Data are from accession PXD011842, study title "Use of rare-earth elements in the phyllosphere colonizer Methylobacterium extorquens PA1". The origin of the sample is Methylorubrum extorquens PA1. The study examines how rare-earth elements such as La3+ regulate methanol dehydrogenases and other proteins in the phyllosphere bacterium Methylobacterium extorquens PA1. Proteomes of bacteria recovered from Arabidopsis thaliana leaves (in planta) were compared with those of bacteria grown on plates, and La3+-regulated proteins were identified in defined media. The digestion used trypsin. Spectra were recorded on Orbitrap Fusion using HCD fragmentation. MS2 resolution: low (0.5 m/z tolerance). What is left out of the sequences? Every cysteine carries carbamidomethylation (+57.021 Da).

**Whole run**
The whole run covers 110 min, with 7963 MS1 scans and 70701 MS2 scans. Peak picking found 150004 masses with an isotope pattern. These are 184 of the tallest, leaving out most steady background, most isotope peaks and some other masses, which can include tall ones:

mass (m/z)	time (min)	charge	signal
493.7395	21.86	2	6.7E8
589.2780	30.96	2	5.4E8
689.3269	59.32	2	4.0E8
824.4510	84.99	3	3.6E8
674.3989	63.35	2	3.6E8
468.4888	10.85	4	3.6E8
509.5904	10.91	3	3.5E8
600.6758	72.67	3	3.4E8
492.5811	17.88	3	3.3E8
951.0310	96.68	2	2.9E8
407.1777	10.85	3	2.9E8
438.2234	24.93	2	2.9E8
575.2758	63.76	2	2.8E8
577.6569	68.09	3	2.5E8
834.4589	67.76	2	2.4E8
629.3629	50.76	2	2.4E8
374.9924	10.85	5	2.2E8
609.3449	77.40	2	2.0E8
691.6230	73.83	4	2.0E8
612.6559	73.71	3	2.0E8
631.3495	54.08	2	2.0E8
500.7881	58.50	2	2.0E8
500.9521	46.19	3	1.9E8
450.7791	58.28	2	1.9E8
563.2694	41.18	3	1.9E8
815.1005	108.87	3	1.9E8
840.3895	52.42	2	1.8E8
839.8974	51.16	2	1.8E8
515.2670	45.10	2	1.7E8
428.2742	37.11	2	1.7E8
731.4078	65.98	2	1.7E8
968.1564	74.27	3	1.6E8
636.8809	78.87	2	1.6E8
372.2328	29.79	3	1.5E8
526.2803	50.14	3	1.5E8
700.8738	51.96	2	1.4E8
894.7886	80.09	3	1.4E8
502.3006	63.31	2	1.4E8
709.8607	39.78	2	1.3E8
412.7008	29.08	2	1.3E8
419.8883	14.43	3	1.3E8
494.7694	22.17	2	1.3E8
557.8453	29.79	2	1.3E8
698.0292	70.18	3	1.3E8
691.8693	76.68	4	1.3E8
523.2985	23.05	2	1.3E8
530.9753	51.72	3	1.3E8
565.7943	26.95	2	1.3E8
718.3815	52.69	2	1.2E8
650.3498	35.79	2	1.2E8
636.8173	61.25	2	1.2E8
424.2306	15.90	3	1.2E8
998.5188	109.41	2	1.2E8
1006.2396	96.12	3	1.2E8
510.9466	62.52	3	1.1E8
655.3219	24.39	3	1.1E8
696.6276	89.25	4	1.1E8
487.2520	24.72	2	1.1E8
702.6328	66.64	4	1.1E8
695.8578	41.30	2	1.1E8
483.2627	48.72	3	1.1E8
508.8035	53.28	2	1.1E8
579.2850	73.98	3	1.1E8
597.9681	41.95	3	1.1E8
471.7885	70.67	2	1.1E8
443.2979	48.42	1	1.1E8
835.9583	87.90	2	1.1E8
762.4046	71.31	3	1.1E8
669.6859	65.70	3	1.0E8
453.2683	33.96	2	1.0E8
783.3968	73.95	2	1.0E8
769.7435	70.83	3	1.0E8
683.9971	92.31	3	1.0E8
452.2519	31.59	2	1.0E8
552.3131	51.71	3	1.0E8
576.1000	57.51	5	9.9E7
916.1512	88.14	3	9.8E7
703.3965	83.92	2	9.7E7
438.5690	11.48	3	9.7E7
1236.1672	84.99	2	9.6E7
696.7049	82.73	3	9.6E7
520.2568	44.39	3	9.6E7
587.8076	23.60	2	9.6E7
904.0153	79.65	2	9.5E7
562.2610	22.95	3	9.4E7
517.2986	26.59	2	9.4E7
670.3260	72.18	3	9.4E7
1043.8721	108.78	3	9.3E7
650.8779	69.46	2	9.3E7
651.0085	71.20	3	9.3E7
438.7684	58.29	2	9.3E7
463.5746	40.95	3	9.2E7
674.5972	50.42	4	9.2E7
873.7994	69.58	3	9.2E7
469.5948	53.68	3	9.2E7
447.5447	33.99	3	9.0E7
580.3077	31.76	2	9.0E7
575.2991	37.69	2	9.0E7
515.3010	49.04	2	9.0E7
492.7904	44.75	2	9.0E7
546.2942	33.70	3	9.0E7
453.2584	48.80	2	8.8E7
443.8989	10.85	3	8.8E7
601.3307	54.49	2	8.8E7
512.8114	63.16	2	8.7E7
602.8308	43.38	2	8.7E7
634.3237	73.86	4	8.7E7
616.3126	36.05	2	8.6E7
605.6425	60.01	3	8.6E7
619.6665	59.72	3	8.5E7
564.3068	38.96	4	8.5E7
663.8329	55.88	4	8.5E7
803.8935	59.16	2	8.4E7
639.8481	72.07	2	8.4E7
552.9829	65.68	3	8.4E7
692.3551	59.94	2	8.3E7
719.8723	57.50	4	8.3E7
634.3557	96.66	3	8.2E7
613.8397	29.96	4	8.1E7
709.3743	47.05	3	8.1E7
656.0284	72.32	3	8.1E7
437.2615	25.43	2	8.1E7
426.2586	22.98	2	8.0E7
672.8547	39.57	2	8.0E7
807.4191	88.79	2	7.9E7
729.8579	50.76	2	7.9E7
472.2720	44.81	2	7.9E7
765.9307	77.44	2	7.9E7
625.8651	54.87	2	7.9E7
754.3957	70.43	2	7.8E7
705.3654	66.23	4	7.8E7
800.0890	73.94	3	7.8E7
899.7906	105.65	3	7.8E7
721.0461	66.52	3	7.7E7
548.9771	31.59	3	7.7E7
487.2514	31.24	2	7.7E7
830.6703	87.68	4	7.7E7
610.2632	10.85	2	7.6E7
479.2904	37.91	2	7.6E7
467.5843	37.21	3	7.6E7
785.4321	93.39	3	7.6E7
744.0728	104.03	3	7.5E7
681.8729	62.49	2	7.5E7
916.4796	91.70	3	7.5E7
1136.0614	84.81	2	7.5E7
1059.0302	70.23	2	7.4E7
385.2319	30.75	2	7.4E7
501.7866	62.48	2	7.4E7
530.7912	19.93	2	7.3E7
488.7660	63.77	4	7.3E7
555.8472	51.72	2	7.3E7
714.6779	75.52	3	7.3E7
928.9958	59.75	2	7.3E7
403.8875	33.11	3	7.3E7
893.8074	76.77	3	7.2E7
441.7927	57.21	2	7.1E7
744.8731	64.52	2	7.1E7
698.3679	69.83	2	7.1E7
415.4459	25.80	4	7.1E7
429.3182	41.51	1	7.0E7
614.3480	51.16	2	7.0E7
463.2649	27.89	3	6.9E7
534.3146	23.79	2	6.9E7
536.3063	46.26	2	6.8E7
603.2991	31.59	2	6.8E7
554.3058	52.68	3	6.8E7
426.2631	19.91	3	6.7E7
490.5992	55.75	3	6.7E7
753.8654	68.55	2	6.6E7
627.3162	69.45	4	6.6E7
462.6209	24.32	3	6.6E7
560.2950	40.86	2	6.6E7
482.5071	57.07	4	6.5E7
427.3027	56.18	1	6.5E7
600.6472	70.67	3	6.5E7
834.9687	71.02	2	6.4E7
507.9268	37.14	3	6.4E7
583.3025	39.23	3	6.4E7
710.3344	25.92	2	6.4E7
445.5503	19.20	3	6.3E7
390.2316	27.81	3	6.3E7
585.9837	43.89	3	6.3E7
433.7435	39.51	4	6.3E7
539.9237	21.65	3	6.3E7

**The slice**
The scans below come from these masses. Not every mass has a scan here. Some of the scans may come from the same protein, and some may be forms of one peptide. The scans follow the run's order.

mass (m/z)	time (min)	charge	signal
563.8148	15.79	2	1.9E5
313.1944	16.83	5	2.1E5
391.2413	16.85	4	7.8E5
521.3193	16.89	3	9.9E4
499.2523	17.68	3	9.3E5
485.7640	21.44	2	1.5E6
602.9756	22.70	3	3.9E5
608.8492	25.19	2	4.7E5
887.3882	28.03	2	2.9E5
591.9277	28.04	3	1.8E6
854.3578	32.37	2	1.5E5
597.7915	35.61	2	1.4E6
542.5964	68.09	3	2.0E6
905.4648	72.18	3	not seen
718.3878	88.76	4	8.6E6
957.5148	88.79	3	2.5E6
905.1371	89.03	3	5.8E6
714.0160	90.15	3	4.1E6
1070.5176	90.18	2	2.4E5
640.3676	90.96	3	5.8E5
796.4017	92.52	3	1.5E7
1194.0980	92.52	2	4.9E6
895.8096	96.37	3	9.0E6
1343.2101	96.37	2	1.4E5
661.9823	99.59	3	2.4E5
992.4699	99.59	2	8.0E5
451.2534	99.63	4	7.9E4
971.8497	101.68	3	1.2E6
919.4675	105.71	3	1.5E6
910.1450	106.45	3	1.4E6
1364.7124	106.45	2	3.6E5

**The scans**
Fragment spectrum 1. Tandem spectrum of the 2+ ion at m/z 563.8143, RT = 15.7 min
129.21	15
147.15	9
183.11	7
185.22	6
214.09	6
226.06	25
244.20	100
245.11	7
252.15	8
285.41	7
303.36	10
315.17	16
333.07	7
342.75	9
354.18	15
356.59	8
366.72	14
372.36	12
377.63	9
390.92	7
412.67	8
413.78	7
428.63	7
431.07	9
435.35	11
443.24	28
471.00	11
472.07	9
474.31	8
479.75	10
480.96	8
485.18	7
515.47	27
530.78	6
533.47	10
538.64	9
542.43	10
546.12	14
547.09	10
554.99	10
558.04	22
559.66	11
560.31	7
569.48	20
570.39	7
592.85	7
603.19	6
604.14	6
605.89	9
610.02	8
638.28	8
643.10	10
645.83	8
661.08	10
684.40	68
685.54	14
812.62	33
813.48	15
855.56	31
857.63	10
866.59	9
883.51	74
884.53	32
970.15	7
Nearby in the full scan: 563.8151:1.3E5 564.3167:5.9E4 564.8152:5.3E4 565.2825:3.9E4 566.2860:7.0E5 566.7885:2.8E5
Identified fragments:
y1 +K	147.15
y2 +P	244.20
y3 +A	315.17
y4 +Q	443.24
y8	857.63
b5	569.48
b6 +D	684.40
b7 +Q	812.62
b8 +A	883.51
b2-18	252.15
b8-17	866.59
a1 or y1-18	129.21
precursor-18^2+	554.99
b5 isotope	570.39
b6 isotope	685.54
b7 isotope	813.48
b8 isotope	884.53
Top hit: RIIADDQAPK, 99%
Source protein: DUF2497 domain-containing protein (KEC54_26845, A0AAX3WGY9, Methylorubrum extorquens)

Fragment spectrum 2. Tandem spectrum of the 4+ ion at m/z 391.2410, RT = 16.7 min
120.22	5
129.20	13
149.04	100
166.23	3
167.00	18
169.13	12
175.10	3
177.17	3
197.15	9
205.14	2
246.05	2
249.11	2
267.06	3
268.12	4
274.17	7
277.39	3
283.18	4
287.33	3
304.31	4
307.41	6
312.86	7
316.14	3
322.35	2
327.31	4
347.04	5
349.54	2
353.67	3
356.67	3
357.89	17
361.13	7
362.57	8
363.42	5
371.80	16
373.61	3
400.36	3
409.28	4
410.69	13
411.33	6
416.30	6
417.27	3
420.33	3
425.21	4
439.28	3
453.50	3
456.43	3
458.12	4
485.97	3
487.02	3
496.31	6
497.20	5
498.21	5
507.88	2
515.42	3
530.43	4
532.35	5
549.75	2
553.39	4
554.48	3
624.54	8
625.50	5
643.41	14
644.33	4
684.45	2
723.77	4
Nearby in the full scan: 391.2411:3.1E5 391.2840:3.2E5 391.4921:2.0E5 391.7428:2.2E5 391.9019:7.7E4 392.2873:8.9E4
Identified fragments:
y3 +LRK	416.30
y4 +H	553.39
y5 +A	624.54
y7^2+ +PV	410.69
b2 +GF	205.14
b3 +R	361.13
b6 +PGK	643.41
b7^2+ +V	371.80
y1-18	129.20
a2	177.17
Imm-F	120.22
b6 isotope	644.33
Top hit: GFRPGKVPVAHLRK, 99%
Source protein: Trigger factor (tig, A9W5F4, Methylorubrum extorquens)

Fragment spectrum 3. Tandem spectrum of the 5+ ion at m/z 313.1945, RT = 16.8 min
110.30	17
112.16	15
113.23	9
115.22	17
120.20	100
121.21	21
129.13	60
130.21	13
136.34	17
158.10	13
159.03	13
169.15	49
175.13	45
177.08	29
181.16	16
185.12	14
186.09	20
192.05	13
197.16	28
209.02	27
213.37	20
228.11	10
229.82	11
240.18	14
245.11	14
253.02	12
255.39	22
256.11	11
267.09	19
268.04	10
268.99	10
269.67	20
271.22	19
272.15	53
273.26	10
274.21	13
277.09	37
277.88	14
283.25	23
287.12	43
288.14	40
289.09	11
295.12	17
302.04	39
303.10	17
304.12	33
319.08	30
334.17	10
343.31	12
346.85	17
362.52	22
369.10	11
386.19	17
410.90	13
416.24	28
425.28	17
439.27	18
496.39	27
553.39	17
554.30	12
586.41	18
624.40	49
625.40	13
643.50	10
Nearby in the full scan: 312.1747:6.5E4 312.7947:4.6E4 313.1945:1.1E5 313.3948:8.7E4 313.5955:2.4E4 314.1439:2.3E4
The same neutral mass as scan 2, in a different charge state and at about the same time. Shared peaks include scan 2's b6, y3, y4, y5 and y7^2+.
Identified fragments:
y3 +LRK	416.24
y4 +H	553.39
y5 +A	624.40
y7^2+ +PV	410.90
b4^2+	229.82
b6 +GK	643.50
y1-18	129.13
a2	177.08
Imm-F	120.20
Top hit: GFRPGKVPVAHLRK, 99%
Source protein: Trigger factor (tig, A9W5F4, Methylorubrum extorquens)

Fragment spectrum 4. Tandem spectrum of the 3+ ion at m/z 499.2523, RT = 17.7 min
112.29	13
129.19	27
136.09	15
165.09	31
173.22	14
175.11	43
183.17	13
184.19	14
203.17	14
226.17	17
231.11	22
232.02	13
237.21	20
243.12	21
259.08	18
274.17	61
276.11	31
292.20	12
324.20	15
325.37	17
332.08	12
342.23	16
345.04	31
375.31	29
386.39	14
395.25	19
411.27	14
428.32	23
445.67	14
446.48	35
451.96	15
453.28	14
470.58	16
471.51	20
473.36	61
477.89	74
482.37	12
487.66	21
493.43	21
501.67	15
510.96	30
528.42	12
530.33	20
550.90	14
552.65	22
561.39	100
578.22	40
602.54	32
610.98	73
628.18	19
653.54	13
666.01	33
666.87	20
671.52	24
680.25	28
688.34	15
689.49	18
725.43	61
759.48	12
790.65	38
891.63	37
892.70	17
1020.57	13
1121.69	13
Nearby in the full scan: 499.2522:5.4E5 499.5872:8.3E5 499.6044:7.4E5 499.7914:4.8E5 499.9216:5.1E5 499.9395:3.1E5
Identified fragments:
y1 +R	175.11
y4 +GLK	473.36
y5 +E	602.54
y6 +S	689.49
y7 +T	790.65
y8 +T	891.63
y8^2+	446.48
y9 +E	1020.57
y9^2+	510.96
y10 +T	1121.69
y10^2+	561.39
y11^2+ +V	610.98
b2 +M[Oxidation]Q	276.11
b3 +V	375.31
b6-18^2+ or y6^2+	345.04
precursor-18^3+	493.43
y8 isotope	892.70
Top hit: M[Oxidation]QVTETTSEGLKR, 99%
Source protein: Trigger factor (tig, A9W5F4, Methylorubrum extorquens)

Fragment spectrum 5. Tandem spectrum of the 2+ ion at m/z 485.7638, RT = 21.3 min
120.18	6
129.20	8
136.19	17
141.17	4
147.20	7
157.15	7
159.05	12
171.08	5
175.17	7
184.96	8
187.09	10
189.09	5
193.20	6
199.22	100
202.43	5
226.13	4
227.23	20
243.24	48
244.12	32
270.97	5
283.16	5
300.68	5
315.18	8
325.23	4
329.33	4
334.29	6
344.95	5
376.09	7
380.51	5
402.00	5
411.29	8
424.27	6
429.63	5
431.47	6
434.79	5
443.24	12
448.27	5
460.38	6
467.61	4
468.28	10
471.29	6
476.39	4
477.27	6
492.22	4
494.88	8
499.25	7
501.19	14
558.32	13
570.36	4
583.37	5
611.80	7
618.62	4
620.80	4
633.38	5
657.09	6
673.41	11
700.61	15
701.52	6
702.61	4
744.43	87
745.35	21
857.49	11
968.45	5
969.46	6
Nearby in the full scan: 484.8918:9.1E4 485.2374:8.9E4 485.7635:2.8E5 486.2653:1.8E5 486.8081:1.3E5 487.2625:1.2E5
Against scan 1, this peptide measures about 156.10 Da lighter. Shared peaks include scan 1's y1, y3, y4 and y8.
Identified fragments:
y1 +K	147.20
y3 +AP	315.18
y4 +Q	443.24
y5 +D	558.32
y6 +D	673.41
y7 +A	744.43
y8 +I	857.49
b2 +II	227.23
y1-18	129.20
y2-18	226.13
a2	199.22
y7 isotope	745.35
Top hit: IIADDQAPK, 99%
Source protein: DUF2497 domain-containing protein (KEC54_26845, A0AAX3WGY9, Methylorubrum extorquens)

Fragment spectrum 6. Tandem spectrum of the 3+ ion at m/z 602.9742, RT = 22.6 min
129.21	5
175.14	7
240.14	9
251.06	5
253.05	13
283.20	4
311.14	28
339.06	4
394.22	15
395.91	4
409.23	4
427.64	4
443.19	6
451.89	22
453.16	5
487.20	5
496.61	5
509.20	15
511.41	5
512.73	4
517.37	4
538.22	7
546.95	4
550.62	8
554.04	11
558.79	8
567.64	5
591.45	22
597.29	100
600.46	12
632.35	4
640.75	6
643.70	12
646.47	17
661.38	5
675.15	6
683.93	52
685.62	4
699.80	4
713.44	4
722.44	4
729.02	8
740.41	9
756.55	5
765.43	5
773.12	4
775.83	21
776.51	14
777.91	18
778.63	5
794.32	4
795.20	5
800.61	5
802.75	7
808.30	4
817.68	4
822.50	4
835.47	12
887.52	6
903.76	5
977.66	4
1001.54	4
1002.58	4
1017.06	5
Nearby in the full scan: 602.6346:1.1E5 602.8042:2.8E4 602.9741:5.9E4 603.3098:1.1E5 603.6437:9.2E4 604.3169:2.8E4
Identified fragments:
y1 +R	175.14
y7^2+	394.22
y8^2+ +D	451.89
y9^2+ +D	509.20
y10^2+ +V	558.79
y12^2+ +SY	683.93
y13^2+ +L	740.41
y14^2+ +A	775.83
b2-17	240.14
b3-17	311.14
precursor-18^3+	597.29
Top hit: QQALSYVDDRKGEAAR, 99%
Source protein: Uncharacterized protein (TK0001_4452, A0A1P8QWA0, Methylorubrum extorquens)

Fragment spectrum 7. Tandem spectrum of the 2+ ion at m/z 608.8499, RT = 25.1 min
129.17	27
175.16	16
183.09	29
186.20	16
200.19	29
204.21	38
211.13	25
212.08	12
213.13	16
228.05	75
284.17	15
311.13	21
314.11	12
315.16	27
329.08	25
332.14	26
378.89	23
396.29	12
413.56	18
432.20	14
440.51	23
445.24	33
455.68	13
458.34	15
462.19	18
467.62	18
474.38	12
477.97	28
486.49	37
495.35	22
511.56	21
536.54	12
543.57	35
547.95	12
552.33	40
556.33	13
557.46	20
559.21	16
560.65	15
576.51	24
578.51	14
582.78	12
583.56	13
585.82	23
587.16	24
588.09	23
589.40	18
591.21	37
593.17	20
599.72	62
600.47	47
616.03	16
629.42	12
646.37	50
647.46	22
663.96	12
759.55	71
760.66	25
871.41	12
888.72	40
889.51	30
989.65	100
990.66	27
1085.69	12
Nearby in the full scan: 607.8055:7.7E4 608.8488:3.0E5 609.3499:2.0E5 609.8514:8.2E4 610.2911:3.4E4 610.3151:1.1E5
Identified fragments:
y2 +GK	204.21
y3 +K	332.14
y4 +I	445.24
y5 +N	559.21
y6 +S	646.37
y7 +L	759.55
y8 +E	888.72
y9 +T	989.65
y9^2+	495.35
y10^2+ +N	552.33
b2 +LN	228.05
b3 +T	329.08
b4 +E	458.34
y1-18	129.17
y2-18	186.20
y3-18	314.11
b2-17	211.13
b3-18	311.13
a2	200.19
precursor-18^2+	599.72
y6 isotope	647.46
y7 isotope	760.66
y9 isotope	990.66
Top hit: LNTELSNIKGK, 99%
Source protein: Trigger factor (tig, A9W5F4, Methylorubrum extorquens)

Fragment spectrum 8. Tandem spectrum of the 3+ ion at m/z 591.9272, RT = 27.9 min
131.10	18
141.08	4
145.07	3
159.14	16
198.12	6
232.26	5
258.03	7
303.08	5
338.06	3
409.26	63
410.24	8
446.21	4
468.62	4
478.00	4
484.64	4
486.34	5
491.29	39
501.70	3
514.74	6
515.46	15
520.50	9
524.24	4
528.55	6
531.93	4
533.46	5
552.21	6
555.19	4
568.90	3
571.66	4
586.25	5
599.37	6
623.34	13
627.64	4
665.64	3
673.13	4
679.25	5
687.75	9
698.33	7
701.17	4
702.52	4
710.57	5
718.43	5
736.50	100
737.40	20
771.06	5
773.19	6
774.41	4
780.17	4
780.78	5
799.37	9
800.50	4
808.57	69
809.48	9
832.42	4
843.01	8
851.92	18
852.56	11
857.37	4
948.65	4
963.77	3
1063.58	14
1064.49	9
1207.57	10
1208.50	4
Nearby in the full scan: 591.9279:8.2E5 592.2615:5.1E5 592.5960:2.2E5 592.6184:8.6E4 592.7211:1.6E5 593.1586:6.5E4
Identified fragments:
y3 +YRA	409.26
y4 +D	524.24
y8^2+	515.46
y10^2+ +TD	623.34
y11^2+ +E	687.75
y12^2+ +P	736.50
y12^3+	491.29
y13^3+ +S	520.50
y14^2+ +G	808.57
y15^2+ +S	851.92
b2 +AS	159.14
b4 +GS	303.08
y14-18^2+	799.37
b2-18	141.08
b3-18	198.12
a2	131.10
y3 isotope	410.24
Top hit: ASGSPETDRAYDDYRA, 99%
Source protein: Uncharacterized protein (TK0001_4452, A0A1P8QWA0, Methylorubrum extorquens)

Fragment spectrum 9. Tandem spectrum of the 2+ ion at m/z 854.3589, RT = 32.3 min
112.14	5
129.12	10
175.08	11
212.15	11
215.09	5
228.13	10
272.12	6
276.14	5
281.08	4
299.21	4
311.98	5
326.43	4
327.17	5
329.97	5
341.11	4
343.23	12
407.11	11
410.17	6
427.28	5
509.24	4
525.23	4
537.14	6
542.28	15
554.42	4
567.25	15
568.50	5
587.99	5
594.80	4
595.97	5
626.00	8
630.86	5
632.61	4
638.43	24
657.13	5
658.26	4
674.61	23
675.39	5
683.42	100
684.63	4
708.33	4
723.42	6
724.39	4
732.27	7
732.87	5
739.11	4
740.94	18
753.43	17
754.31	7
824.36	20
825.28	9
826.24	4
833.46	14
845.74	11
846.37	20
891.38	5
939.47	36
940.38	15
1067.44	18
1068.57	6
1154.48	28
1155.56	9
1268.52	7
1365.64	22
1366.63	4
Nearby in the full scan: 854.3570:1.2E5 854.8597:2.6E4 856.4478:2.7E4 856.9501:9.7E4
Identified fragments: none
Top hit: unknown

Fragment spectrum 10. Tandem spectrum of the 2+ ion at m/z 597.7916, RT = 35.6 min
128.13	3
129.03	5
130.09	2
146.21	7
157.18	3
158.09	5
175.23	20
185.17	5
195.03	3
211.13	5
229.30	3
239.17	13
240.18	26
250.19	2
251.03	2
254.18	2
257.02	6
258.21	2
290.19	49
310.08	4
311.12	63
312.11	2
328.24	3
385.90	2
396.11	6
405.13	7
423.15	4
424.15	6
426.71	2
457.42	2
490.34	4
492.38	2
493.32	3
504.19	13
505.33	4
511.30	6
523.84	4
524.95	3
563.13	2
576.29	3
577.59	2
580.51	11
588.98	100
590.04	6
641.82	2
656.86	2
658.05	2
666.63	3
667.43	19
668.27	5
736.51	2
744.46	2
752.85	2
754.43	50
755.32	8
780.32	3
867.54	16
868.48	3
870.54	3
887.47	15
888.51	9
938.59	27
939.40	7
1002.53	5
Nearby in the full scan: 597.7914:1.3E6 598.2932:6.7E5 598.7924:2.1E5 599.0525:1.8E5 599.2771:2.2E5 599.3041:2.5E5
Identified fragments:
y1 +R	175.23
y2 +D	290.19
y3 +D	405.13
y4 +V	504.19
y5 +Y	667.43
y6 +S	754.43
y7 +L	867.54
y8 +A	938.59
b3 +QQA	328.24
y1-18	157.18
b2-18	239.17
b2-17	240.18
b3-17	311.12
b5-17	511.30
b8-18	887.47
b9-18	1002.53
a2	229.30
precursor-18^2+	588.98
y4 isotope	505.33
y5 isotope	668.27
y6 isotope	755.32
y7 isotope	868.48
y8 isotope	939.40
Top hit: QQALSYVDDR, 99%
Source protein: Uncharacterized protein (TK0001_4452, A0A1P8QWA0, Methylorubrum extorquens)

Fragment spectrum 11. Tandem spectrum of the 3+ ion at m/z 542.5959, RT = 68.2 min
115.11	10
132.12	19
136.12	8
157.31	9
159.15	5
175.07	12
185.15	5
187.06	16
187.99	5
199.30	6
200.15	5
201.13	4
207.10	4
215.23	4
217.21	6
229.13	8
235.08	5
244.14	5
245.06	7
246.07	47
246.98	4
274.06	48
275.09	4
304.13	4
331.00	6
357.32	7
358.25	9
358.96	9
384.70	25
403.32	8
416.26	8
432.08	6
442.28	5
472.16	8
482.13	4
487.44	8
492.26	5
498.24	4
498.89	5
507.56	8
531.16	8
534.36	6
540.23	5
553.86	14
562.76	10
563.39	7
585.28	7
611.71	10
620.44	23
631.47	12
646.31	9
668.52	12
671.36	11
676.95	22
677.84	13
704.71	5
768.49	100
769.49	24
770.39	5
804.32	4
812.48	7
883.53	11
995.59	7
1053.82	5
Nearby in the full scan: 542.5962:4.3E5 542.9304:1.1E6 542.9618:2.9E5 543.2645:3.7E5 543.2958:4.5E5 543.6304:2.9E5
Identified fragments:
y1 +R	175.07
y2 +E	304.13
y3 +V	403.32
y4 +M	534.36
y5 +H	671.36
y6 +P	768.49
y6^2+	384.70
y8 +NL	995.59
y8^2+	498.24
y9^2+ +E	562.76
y10^2+ +D	620.44
y11^2+ +L	676.95
b2 +SW	274.06
b5 +LDE	631.47
y9-18^2+	553.86
a2	246.07
Imm-W	159.15
y6 isotope	769.49
Top hit: SWLDENLPHMVER, 99%
Source protein: DUF2497 domain-containing protein (KEC54_26845, A0AAX3WGY9, Methylorubrum extorquens)

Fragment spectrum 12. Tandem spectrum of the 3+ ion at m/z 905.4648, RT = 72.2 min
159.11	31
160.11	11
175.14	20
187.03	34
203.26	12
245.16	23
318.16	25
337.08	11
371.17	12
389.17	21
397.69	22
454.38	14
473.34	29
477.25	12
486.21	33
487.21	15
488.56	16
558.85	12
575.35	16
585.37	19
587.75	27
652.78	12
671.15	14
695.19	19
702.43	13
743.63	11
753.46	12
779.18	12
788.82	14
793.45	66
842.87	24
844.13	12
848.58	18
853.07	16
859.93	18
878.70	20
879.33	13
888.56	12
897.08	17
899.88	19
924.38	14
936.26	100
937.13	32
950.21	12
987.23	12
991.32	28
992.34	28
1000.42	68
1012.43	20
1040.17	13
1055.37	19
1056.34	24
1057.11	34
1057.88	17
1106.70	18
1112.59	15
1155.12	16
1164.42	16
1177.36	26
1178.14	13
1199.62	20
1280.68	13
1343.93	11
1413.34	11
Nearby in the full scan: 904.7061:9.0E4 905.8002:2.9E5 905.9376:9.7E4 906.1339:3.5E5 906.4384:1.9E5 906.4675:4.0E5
Identified fragments:
y1 +R	175.14
y4 +KGL	473.34
y14^2+	793.45
y15^2+ +V	842.87
y16^2+ +A	878.70
y17^2+ +N[Deamidated]	936.26
y18^2+ +Q	1000.42
y22^2+	1199.62
b2 +SV	187.03
b3 +M	318.16
b4 +A	389.17
b4-18	371.17
b5-18	486.21
a2	159.11
b21-18^2+ or b11-17	1112.59
b5-18 isotope	487.21
Top hit: SVMADVLQN[Deamidated]AVNEANQQIVTDKGLR, 65%; SVMADVLQNAVNEAN[Deamidated]QQIVTDKGLR, 15%; SVMADVLQNAVNEANQQ[Deamidated]IVTDKGLR, 5%; SVMADVLQNAVNEANQ[Deamidated]QIVTDKGLR, 5%
Source protein: Trigger factor (tig, A9W5F4, Methylorubrum extorquens)

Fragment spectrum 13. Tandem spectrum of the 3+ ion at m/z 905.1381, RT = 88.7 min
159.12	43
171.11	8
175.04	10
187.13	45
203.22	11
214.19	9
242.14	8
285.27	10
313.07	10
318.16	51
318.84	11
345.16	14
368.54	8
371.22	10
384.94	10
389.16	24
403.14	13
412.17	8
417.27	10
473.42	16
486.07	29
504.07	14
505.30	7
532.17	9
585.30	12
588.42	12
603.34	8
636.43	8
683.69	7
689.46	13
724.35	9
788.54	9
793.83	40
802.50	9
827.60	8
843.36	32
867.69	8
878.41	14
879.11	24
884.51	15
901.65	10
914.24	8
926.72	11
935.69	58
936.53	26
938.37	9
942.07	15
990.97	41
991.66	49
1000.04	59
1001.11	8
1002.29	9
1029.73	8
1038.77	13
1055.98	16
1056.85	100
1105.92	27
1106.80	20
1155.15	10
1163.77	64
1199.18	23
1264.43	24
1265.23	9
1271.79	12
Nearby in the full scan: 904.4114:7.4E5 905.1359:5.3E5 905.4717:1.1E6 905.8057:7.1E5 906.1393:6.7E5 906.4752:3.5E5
Identified fragments:
y1 +R	175.04
y3 +GL	345.16
y4 +K	473.42
y5 +D	588.42
y6 +T	689.46
y7 +V	788.54
y8 +I	901.65
y9 +Q	1029.73
y11 +NQ	1271.79
y11^2+	636.43
y14^2+ +NEA	793.83
y16^2+ +AV	878.41
y17^2+ +N	935.69
y19^2+ +LQ	1055.98
y20^2+ +V	1105.92
y23^2+ +MAD	1264.43
b2 +SV	187.13
b3 +M	318.16
b4 +A	389.16
b6 +DV	603.34
y8-17	884.51
b4-18	371.22
b6-18	585.30
a2	159.12
Top hit: SVMADVLQNAVNEANQQIVTDKGLR, 99%
Source protein: Trigger factor (tig, A9W5F4, Methylorubrum extorquens)

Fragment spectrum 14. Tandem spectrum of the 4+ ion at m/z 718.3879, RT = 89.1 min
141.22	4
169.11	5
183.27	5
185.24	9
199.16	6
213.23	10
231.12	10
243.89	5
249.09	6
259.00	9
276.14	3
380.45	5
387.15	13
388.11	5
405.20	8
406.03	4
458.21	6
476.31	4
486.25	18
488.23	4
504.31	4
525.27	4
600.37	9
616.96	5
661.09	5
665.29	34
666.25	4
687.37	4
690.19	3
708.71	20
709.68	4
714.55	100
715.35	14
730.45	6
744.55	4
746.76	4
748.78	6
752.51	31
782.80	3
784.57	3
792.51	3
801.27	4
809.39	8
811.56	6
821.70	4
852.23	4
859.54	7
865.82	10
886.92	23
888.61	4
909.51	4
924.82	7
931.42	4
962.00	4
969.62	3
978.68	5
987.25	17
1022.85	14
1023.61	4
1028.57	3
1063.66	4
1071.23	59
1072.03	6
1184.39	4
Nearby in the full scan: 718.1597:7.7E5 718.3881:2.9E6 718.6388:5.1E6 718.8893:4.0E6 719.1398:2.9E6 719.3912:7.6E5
Identified fragments:
y8	888.61
y13^2+	744.55
y17^2+	987.25
y18^2+ +A	1022.85
y19^2+ +P	1071.23
y20^3+ +L	752.51
y21^2+ +L	1184.39
b3 +EFQ	405.20
b4 +V	504.31
b6 +LL	730.45
b2-18	259.00
b3-18	387.15
b4-18	486.25
b5-17	600.37
a2	249.09
y19-18^3+ or y19-17^3+	708.71
y15^2+ or y23^3+	865.82
Top hit: EFQVLLPANELEDRLNTELSNIKGK, 99%
Source protein: Trigger factor (tig, A9W5F4, Methylorubrum extorquens)

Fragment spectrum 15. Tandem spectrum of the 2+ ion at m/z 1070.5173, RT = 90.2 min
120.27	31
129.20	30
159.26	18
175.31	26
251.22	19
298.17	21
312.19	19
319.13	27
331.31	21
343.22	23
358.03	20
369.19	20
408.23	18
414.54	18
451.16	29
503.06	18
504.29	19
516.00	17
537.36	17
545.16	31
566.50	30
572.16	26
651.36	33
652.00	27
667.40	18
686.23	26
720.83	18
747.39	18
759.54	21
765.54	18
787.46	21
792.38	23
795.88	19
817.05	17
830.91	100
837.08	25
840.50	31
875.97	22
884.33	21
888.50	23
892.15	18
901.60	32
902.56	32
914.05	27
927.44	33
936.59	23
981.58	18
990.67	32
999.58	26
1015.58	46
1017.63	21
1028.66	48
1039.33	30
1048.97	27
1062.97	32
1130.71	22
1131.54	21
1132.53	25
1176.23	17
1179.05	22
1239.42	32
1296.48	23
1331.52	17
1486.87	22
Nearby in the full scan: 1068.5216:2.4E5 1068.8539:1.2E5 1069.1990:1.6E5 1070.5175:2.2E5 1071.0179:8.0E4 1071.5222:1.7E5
Identified fragments:
y1 +R	175.31
y2 +R	331.31
y8	901.60
y10^2+ +DD	566.50
y12^2+ +GL	651.36
y16^2+	830.91
b12	1239.42
y9-17	999.58
Imm-F	120.27
Top hit: AFFDSAAEGLDDLAGSIERR, 90%
Source protein: Uncharacterized protein (TK0001_4452, A0A1P8QWA0, Methylorubrum extorquens)

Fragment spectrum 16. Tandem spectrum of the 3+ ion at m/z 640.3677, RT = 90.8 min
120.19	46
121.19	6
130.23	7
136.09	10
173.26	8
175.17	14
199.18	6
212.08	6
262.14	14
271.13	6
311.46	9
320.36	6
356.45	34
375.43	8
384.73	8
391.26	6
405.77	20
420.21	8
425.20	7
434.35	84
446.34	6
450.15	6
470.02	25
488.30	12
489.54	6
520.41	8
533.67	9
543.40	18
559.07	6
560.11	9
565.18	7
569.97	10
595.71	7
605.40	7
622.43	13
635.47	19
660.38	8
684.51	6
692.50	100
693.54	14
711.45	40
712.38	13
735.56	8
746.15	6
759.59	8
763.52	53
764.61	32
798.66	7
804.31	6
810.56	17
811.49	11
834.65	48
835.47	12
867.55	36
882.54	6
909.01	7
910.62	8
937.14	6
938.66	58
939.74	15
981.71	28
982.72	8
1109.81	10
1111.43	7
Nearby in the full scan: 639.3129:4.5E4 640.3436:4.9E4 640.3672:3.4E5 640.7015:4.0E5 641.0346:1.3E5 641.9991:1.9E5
Identified fragments:
y1 +R	175.17
y2 +S	262.14
y3 +L	375.43
y4 +L	488.30
y5 +F	635.47
y6 +G	692.50
y7 +A	763.52
y8 +A	834.65
y9 +F	981.71
y11 +GA	1109.81
b5^2+	271.13
b7 +VA	711.45
b7^2+	356.45
b8 +V	810.56
b8^2+	405.77
b9 +G	867.55
b9^2+	434.35
b10 +A	938.66
b10^2+	470.02
b11^2+ +F	543.40
b6-18	622.43
b12-18^2+	569.97
Imm-F	120.19
y6 isotope	693.54
b7 isotope	712.38
y7 isotope	764.61
b8 isotope	811.49
y8 isotope	835.47
b10 isotope	939.74
y9 isotope	982.72
Top hit: RSPVTVAVGAFAAGFLLSR, 99%
Source protein: Uncharacterized protein (TK0001_4452, A0A1P8QWA0, Methylorubrum extorquens)

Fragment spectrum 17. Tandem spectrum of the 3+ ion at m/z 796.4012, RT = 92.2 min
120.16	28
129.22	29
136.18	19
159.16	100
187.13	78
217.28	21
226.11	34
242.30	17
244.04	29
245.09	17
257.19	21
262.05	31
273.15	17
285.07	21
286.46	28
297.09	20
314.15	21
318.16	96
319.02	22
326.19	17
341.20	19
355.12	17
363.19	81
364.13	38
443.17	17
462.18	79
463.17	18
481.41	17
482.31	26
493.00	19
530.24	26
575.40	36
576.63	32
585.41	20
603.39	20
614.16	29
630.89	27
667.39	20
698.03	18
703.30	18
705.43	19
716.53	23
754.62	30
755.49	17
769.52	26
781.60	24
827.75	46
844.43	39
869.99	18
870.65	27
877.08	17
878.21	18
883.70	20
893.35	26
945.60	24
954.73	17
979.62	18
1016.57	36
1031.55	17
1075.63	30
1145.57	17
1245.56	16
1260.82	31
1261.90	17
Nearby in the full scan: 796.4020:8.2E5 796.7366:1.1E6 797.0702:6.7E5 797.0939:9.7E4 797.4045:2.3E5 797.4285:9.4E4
Relative to scan 13, this peptide measures about 326.21 Da lighter. Recurring here: that scan's b2, b3 and b6. Shifted by that mass: that scan's y5 to 262.05 (y2 here), y6 to 363.19 (y3 here), y7 to 462.18 (y4 here), y8 to 575.40 (y5 here), y9 to 703.30 (y6 here).
Identified fragments:
y2 +DK	262.05
y3 +T	363.19
y4 +V	462.18
y5 +I	575.40
y6 +Q	703.30
y8 +NQ	945.60
y9 +A	1016.57
y10 +E	1145.57
y16^2+	893.35
b2 +SV	187.13
b3 +M	318.16
b6 +ADV	603.39
b8 +LQ	844.43
a2	159.16
y4 isotope	463.17
Top hit: SVMADVLQNAVNEANQQIVTDK, 99%
Source protein: Trigger factor (tig, A9W5F4, Methylorubrum extorquens)

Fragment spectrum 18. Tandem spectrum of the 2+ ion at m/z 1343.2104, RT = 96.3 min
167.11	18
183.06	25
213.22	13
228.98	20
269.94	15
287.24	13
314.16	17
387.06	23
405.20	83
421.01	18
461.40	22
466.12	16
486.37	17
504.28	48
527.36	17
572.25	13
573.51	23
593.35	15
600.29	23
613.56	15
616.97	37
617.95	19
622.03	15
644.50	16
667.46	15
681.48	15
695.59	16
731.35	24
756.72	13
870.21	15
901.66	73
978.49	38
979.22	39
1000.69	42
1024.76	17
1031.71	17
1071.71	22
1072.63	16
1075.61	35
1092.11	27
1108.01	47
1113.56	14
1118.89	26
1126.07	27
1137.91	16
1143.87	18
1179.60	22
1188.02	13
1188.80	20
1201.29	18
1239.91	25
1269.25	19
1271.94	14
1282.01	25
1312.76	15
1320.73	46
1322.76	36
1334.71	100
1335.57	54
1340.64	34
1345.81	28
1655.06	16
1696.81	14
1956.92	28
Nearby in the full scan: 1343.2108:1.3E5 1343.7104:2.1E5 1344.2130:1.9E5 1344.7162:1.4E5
Against scan 14, this peptide measures about 185.12 Da lighter. The peaks in common include scan 14's b3 and b4. Shifted by that mass, divided by the ion's charge: scan 14's y19^2+ to 978.49 (y17^2+ here).
Identified fragments:
y4	461.40
y9	1031.71
y17^2+	978.49
b3 +EFQ	405.20
b4 +V	504.28
b14	1655.06
b3-18	387.06
b4-18	486.37
b5-17	600.29
a10	1113.56
Top hit: EFQVLLPANELEDRLNTELSNIK, 90%
Source protein: Trigger factor (tig, A9W5F4, Methylorubrum extorquens)

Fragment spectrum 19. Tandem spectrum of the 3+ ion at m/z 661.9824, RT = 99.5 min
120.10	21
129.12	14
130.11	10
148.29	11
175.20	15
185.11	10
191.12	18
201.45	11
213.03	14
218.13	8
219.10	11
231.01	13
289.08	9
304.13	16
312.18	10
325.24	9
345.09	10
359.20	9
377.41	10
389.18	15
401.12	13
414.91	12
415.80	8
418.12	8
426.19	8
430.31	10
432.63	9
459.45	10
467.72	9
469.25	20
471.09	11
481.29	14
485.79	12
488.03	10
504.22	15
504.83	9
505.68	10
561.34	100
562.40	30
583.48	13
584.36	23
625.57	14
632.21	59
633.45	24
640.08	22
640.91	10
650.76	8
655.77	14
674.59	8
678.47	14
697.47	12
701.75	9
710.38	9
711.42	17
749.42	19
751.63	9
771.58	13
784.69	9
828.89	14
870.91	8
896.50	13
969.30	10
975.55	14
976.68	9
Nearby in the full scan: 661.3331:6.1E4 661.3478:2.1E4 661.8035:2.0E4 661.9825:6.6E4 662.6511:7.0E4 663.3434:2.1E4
Identified fragments:
y1 +R	175.20
y2 +E	304.13
y4 +SI	504.22
y5 +G	561.34
y6 +A	632.21
y9 +DDL	975.55
b2 +AF	219.10
b4 +FD	481.29
b7 +SAA	710.38
b9 +EG	896.50
b16^2+	784.69
a2	191.12
Imm-F	120.10
y5 isotope	562.40
y9 isotope	976.68
Top hit: AFFDSAAEGLDDLAGSIER, 99%
Source protein: Uncharacterized protein (TK0001_4452, A0A1P8QWA0, Methylorubrum extorquens)

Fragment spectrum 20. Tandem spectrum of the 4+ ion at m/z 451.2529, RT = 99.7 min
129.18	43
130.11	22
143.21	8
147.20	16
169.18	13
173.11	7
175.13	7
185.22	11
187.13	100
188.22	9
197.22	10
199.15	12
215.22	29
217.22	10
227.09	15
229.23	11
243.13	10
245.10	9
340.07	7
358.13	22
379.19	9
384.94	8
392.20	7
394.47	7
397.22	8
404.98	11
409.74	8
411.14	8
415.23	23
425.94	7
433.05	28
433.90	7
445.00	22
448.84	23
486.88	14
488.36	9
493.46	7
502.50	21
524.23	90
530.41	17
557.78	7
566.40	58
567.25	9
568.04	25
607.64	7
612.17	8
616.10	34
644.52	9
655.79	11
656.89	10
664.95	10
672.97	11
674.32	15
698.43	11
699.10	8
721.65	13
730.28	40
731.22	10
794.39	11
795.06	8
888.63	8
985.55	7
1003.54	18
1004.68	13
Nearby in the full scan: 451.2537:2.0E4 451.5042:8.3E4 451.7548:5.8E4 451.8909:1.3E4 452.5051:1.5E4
Identified fragments:
y1 +K	147.20
y4 +PML	488.36
y5 +R	644.52
y7 +ML	888.63
y7^2+	445.00
y8 +D	1003.54
y8^2+	502.50
y9^2+ +K	566.40
y10^2+ +V	616.10
y10^3+	411.14
y12^2+ +DL	730.28
y13^2+ +E	794.39
y14^3+ +L	568.04
b2 +TL	215.22
y1-18	129.18
y8-18	985.55
y8-18^2+	493.46
y13-18^3+	524.23
b2-18	197.22
a2	187.13
y11^3+ or b8-18^2+	448.84
y8 isotope	1004.68
Top hit: TLEDLVKDMLRPMLK, 99%
Source protein: DUF2497 domain-containing protein (KEC54_26845, A0AAX3WGY9, Methylorubrum extorquens)

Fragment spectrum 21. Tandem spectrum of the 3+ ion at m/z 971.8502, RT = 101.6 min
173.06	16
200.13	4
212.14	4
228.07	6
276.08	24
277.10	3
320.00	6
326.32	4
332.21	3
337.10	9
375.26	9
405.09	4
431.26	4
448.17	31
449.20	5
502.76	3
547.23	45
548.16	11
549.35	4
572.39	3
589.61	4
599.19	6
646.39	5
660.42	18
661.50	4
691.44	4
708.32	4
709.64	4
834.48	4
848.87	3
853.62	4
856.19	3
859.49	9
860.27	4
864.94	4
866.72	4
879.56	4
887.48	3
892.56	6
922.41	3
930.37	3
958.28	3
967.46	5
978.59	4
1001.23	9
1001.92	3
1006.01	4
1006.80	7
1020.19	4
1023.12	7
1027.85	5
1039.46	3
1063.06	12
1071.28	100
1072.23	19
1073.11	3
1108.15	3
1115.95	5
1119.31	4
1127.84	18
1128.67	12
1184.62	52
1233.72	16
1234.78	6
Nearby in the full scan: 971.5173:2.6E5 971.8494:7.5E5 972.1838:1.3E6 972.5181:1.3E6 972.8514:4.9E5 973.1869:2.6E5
Identified fragments:
y3 +KGK	332.21
y6 +SNI	646.39
y19^2+	1071.28
y20^2+ +L	1127.84
y22^2+ +VL	1233.72
b1 +[Carbamyl]-E	173.06
b3 +FQ	448.17
b4 +V	547.23
b5 +L	660.42
b10	1184.62
y23-18^3+	859.49
b3 isotope	449.20
b4 isotope	548.16
b5 isotope	661.50
Top hit: [Carbamyl]-EFQVLLPANELEDRLNTELSNIKGK, 40%; something else, 60%
Source protein: Trigger factor (tig, A9W5F4, Methylorubrum extorquens), if the peptide is right

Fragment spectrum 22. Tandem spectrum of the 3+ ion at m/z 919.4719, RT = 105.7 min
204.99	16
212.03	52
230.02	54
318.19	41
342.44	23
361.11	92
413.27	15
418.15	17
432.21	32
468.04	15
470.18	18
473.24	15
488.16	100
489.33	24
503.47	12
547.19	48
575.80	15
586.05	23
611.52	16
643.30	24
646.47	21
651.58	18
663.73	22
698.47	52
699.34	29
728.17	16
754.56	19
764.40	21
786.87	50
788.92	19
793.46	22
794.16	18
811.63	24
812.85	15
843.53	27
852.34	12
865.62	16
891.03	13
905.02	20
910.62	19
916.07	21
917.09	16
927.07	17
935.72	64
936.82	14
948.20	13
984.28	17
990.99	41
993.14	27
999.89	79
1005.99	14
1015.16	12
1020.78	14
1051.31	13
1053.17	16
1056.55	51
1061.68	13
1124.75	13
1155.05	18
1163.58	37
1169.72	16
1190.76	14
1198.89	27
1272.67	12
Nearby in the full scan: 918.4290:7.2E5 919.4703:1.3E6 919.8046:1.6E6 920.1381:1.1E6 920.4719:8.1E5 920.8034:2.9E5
Identified fragments:
y4	473.24
y14^2+	793.46
y17^2+ +NAV	935.72
y18^2+ +Q	999.89
y19^2+ +L	1056.55
y21^2+ +DV	1163.58
y22^2+ +A	1198.89
b2 +[Carbamyl]-SV	230.02
b3 +M	361.11
b4 +A	432.21
b5 +D	547.19
b12^2+	643.30
b2-18	212.03
Top hit: [Carbamyl]-SVMADVLQNAVNEANQQIVTDKGLR, 40%; something else, 60%
Source protein: Trigger factor (tig, A9W5F4, Methylorubrum extorquens), if the peptide is right

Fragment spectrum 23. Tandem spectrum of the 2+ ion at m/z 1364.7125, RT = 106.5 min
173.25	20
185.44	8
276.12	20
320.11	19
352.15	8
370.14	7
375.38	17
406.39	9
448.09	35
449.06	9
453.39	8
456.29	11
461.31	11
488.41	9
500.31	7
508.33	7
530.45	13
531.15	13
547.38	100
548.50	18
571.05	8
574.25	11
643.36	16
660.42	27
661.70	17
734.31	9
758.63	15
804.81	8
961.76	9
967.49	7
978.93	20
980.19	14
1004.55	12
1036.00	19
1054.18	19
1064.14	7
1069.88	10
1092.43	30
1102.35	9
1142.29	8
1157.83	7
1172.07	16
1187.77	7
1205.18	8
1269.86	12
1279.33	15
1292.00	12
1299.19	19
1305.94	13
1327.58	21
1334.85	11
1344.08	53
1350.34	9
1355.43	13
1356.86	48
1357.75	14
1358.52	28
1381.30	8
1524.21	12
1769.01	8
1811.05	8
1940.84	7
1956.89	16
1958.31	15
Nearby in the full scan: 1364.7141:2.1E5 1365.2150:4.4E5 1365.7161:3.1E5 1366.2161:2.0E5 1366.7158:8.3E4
Relative to scan 18, the neutral mass is about 43.00 Da heavier. Shared peaks include scan 18's y4 and y17^2+. Shifted by that mass: scan 18's b3 to 448.09, b4 to 547.38.
Identified fragments:
y4	461.31
y5 +L	574.25
y7 +TE	804.81
y10 +RLN	1187.77
y17^2+	978.93
y21^2+	1205.18
b1 +[Carbamyl]-E	173.25
b2 +F	320.11
b3 +Q	448.09
b4 +V	547.38
b5 +L	660.42
b15	1811.05
b22^2+	1292.00
b4-17	530.45
b5-17	643.36
y22-18^2+ or a11	1269.86
b3 isotope	449.06
b4 isotope	548.50
Top hit: [Carbamyl]-EFQVLLPANELEDRLNTELSNIK, 90%
Source protein: Trigger factor (tig, A9W5F4, Methylorubrum extorquens)

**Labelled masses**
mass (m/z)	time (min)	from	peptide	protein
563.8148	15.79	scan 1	RIIADDQAPK	DUF2497 domain-containing protein (A0AAX3WGY9)
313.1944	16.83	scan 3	GFRPGKVPVAHLRK	tig
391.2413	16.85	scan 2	GFRPGKVPVAHLRK	tig
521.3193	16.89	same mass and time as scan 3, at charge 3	GFRPGKVPVAHLRK	tig
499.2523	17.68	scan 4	M[Oxidation]QVTETTSEGLKR	tig
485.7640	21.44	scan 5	IIADDQAPK	DUF2497 domain-containing protein (A0AAX3WGY9)
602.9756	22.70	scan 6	QQALSYVDDRKGEAAR	Uncharacterized protein (A0A1P8QWA0)
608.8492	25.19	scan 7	LNTELSNIKGK	tig
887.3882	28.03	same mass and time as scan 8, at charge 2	ASGSPETDRAYDDYRA	Uncharacterized protein (A0A1P8QWA0)
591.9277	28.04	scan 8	ASGSPETDRAYDDYRA	Uncharacterized protein (A0A1P8QWA0)
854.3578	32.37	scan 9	no label	-
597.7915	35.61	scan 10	QQALSYVDDR	Uncharacterized protein (A0A1P8QWA0)
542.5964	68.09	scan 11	SWLDENLPHMVER	DUF2497 domain-containing protein (A0AAX3WGY9)
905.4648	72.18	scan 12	SVMADVLQN[Deamidated]AVNEANQQIVTDKGLR (site uncertain)	tig
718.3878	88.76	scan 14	EFQVLLPANELEDRLNTELSNIKGK	tig
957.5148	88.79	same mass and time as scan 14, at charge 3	EFQVLLPANELEDRLNTELSNIKGK	tig
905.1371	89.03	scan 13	SVMADVLQNAVNEANQQIVTDKGLR	tig
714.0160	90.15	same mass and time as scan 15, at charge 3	AFFDSAAEGLDDLAGSIERR	Uncharacterized protein (A0A1P8QWA0)
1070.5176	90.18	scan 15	AFFDSAAEGLDDLAGSIERR	Uncharacterized protein (A0A1P8QWA0)
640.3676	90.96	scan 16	RSPVTVAVGAFAAGFLLSR	Uncharacterized protein (A0A1P8QWA0)
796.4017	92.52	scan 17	SVMADVLQNAVNEANQQIVTDK	tig
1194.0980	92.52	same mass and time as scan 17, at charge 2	SVMADVLQNAVNEANQQIVTDK	tig
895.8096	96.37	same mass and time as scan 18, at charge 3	EFQVLLPANELEDRLNTELSNIK	tig
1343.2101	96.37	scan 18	EFQVLLPANELEDRLNTELSNIK	tig
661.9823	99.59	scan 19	AFFDSAAEGLDDLAGSIER	Uncharacterized protein (A0A1P8QWA0)
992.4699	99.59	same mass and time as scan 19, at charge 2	AFFDSAAEGLDDLAGSIER	Uncharacterized protein (A0A1P8QWA0)
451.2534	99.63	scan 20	TLEDLVKDMLRPMLK	DUF2497 domain-containing protein (A0AAX3WGY9)
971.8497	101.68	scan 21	[Carbamyl]-EFQVLLPANELEDRLNTELSNIKGK (only a guess)	tig, if the peptide is right
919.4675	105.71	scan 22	[Carbamyl]-SVMADVLQNAVNEANQQIVTDKGLR (only a guess)	tig, if the peptide is right
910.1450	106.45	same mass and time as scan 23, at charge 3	[Carbamyl]-EFQVLLPANELEDRLNTELSNIK	tig
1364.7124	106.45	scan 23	[Carbamyl]-EFQVLLPANELEDRLNTELSNIK	tig

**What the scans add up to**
- Scans 1, 5, 11 and 20: 4 peptides of DUF2497 domain-containing protein (KEC54_26845, A0AAX3WGY9, Methylorubrum extorquens). These scans cover residues 26-35 and 158-185 of its 198 residues.
- Scans 2, 3, 4, 7, 12, 13, 14, 17, 18 and 23: 7 peptides of Trigger factor (tig, A9W5F4, Methylorubrum extorquens). These scans cover residues 1-38, 43-56 and 61-85 of its 478 residues. Scans 21 and 22 may belong here too.
- Scans 6, 8, 10, 15, 16 and 19: 6 peptides of Uncharacterized protein (TK0001_4452, A0A1P8QWA0, Methylorubrum extorquens). These scans cover residues 49-64, 88-107, 122-140 and 144-159 of its 159 residues.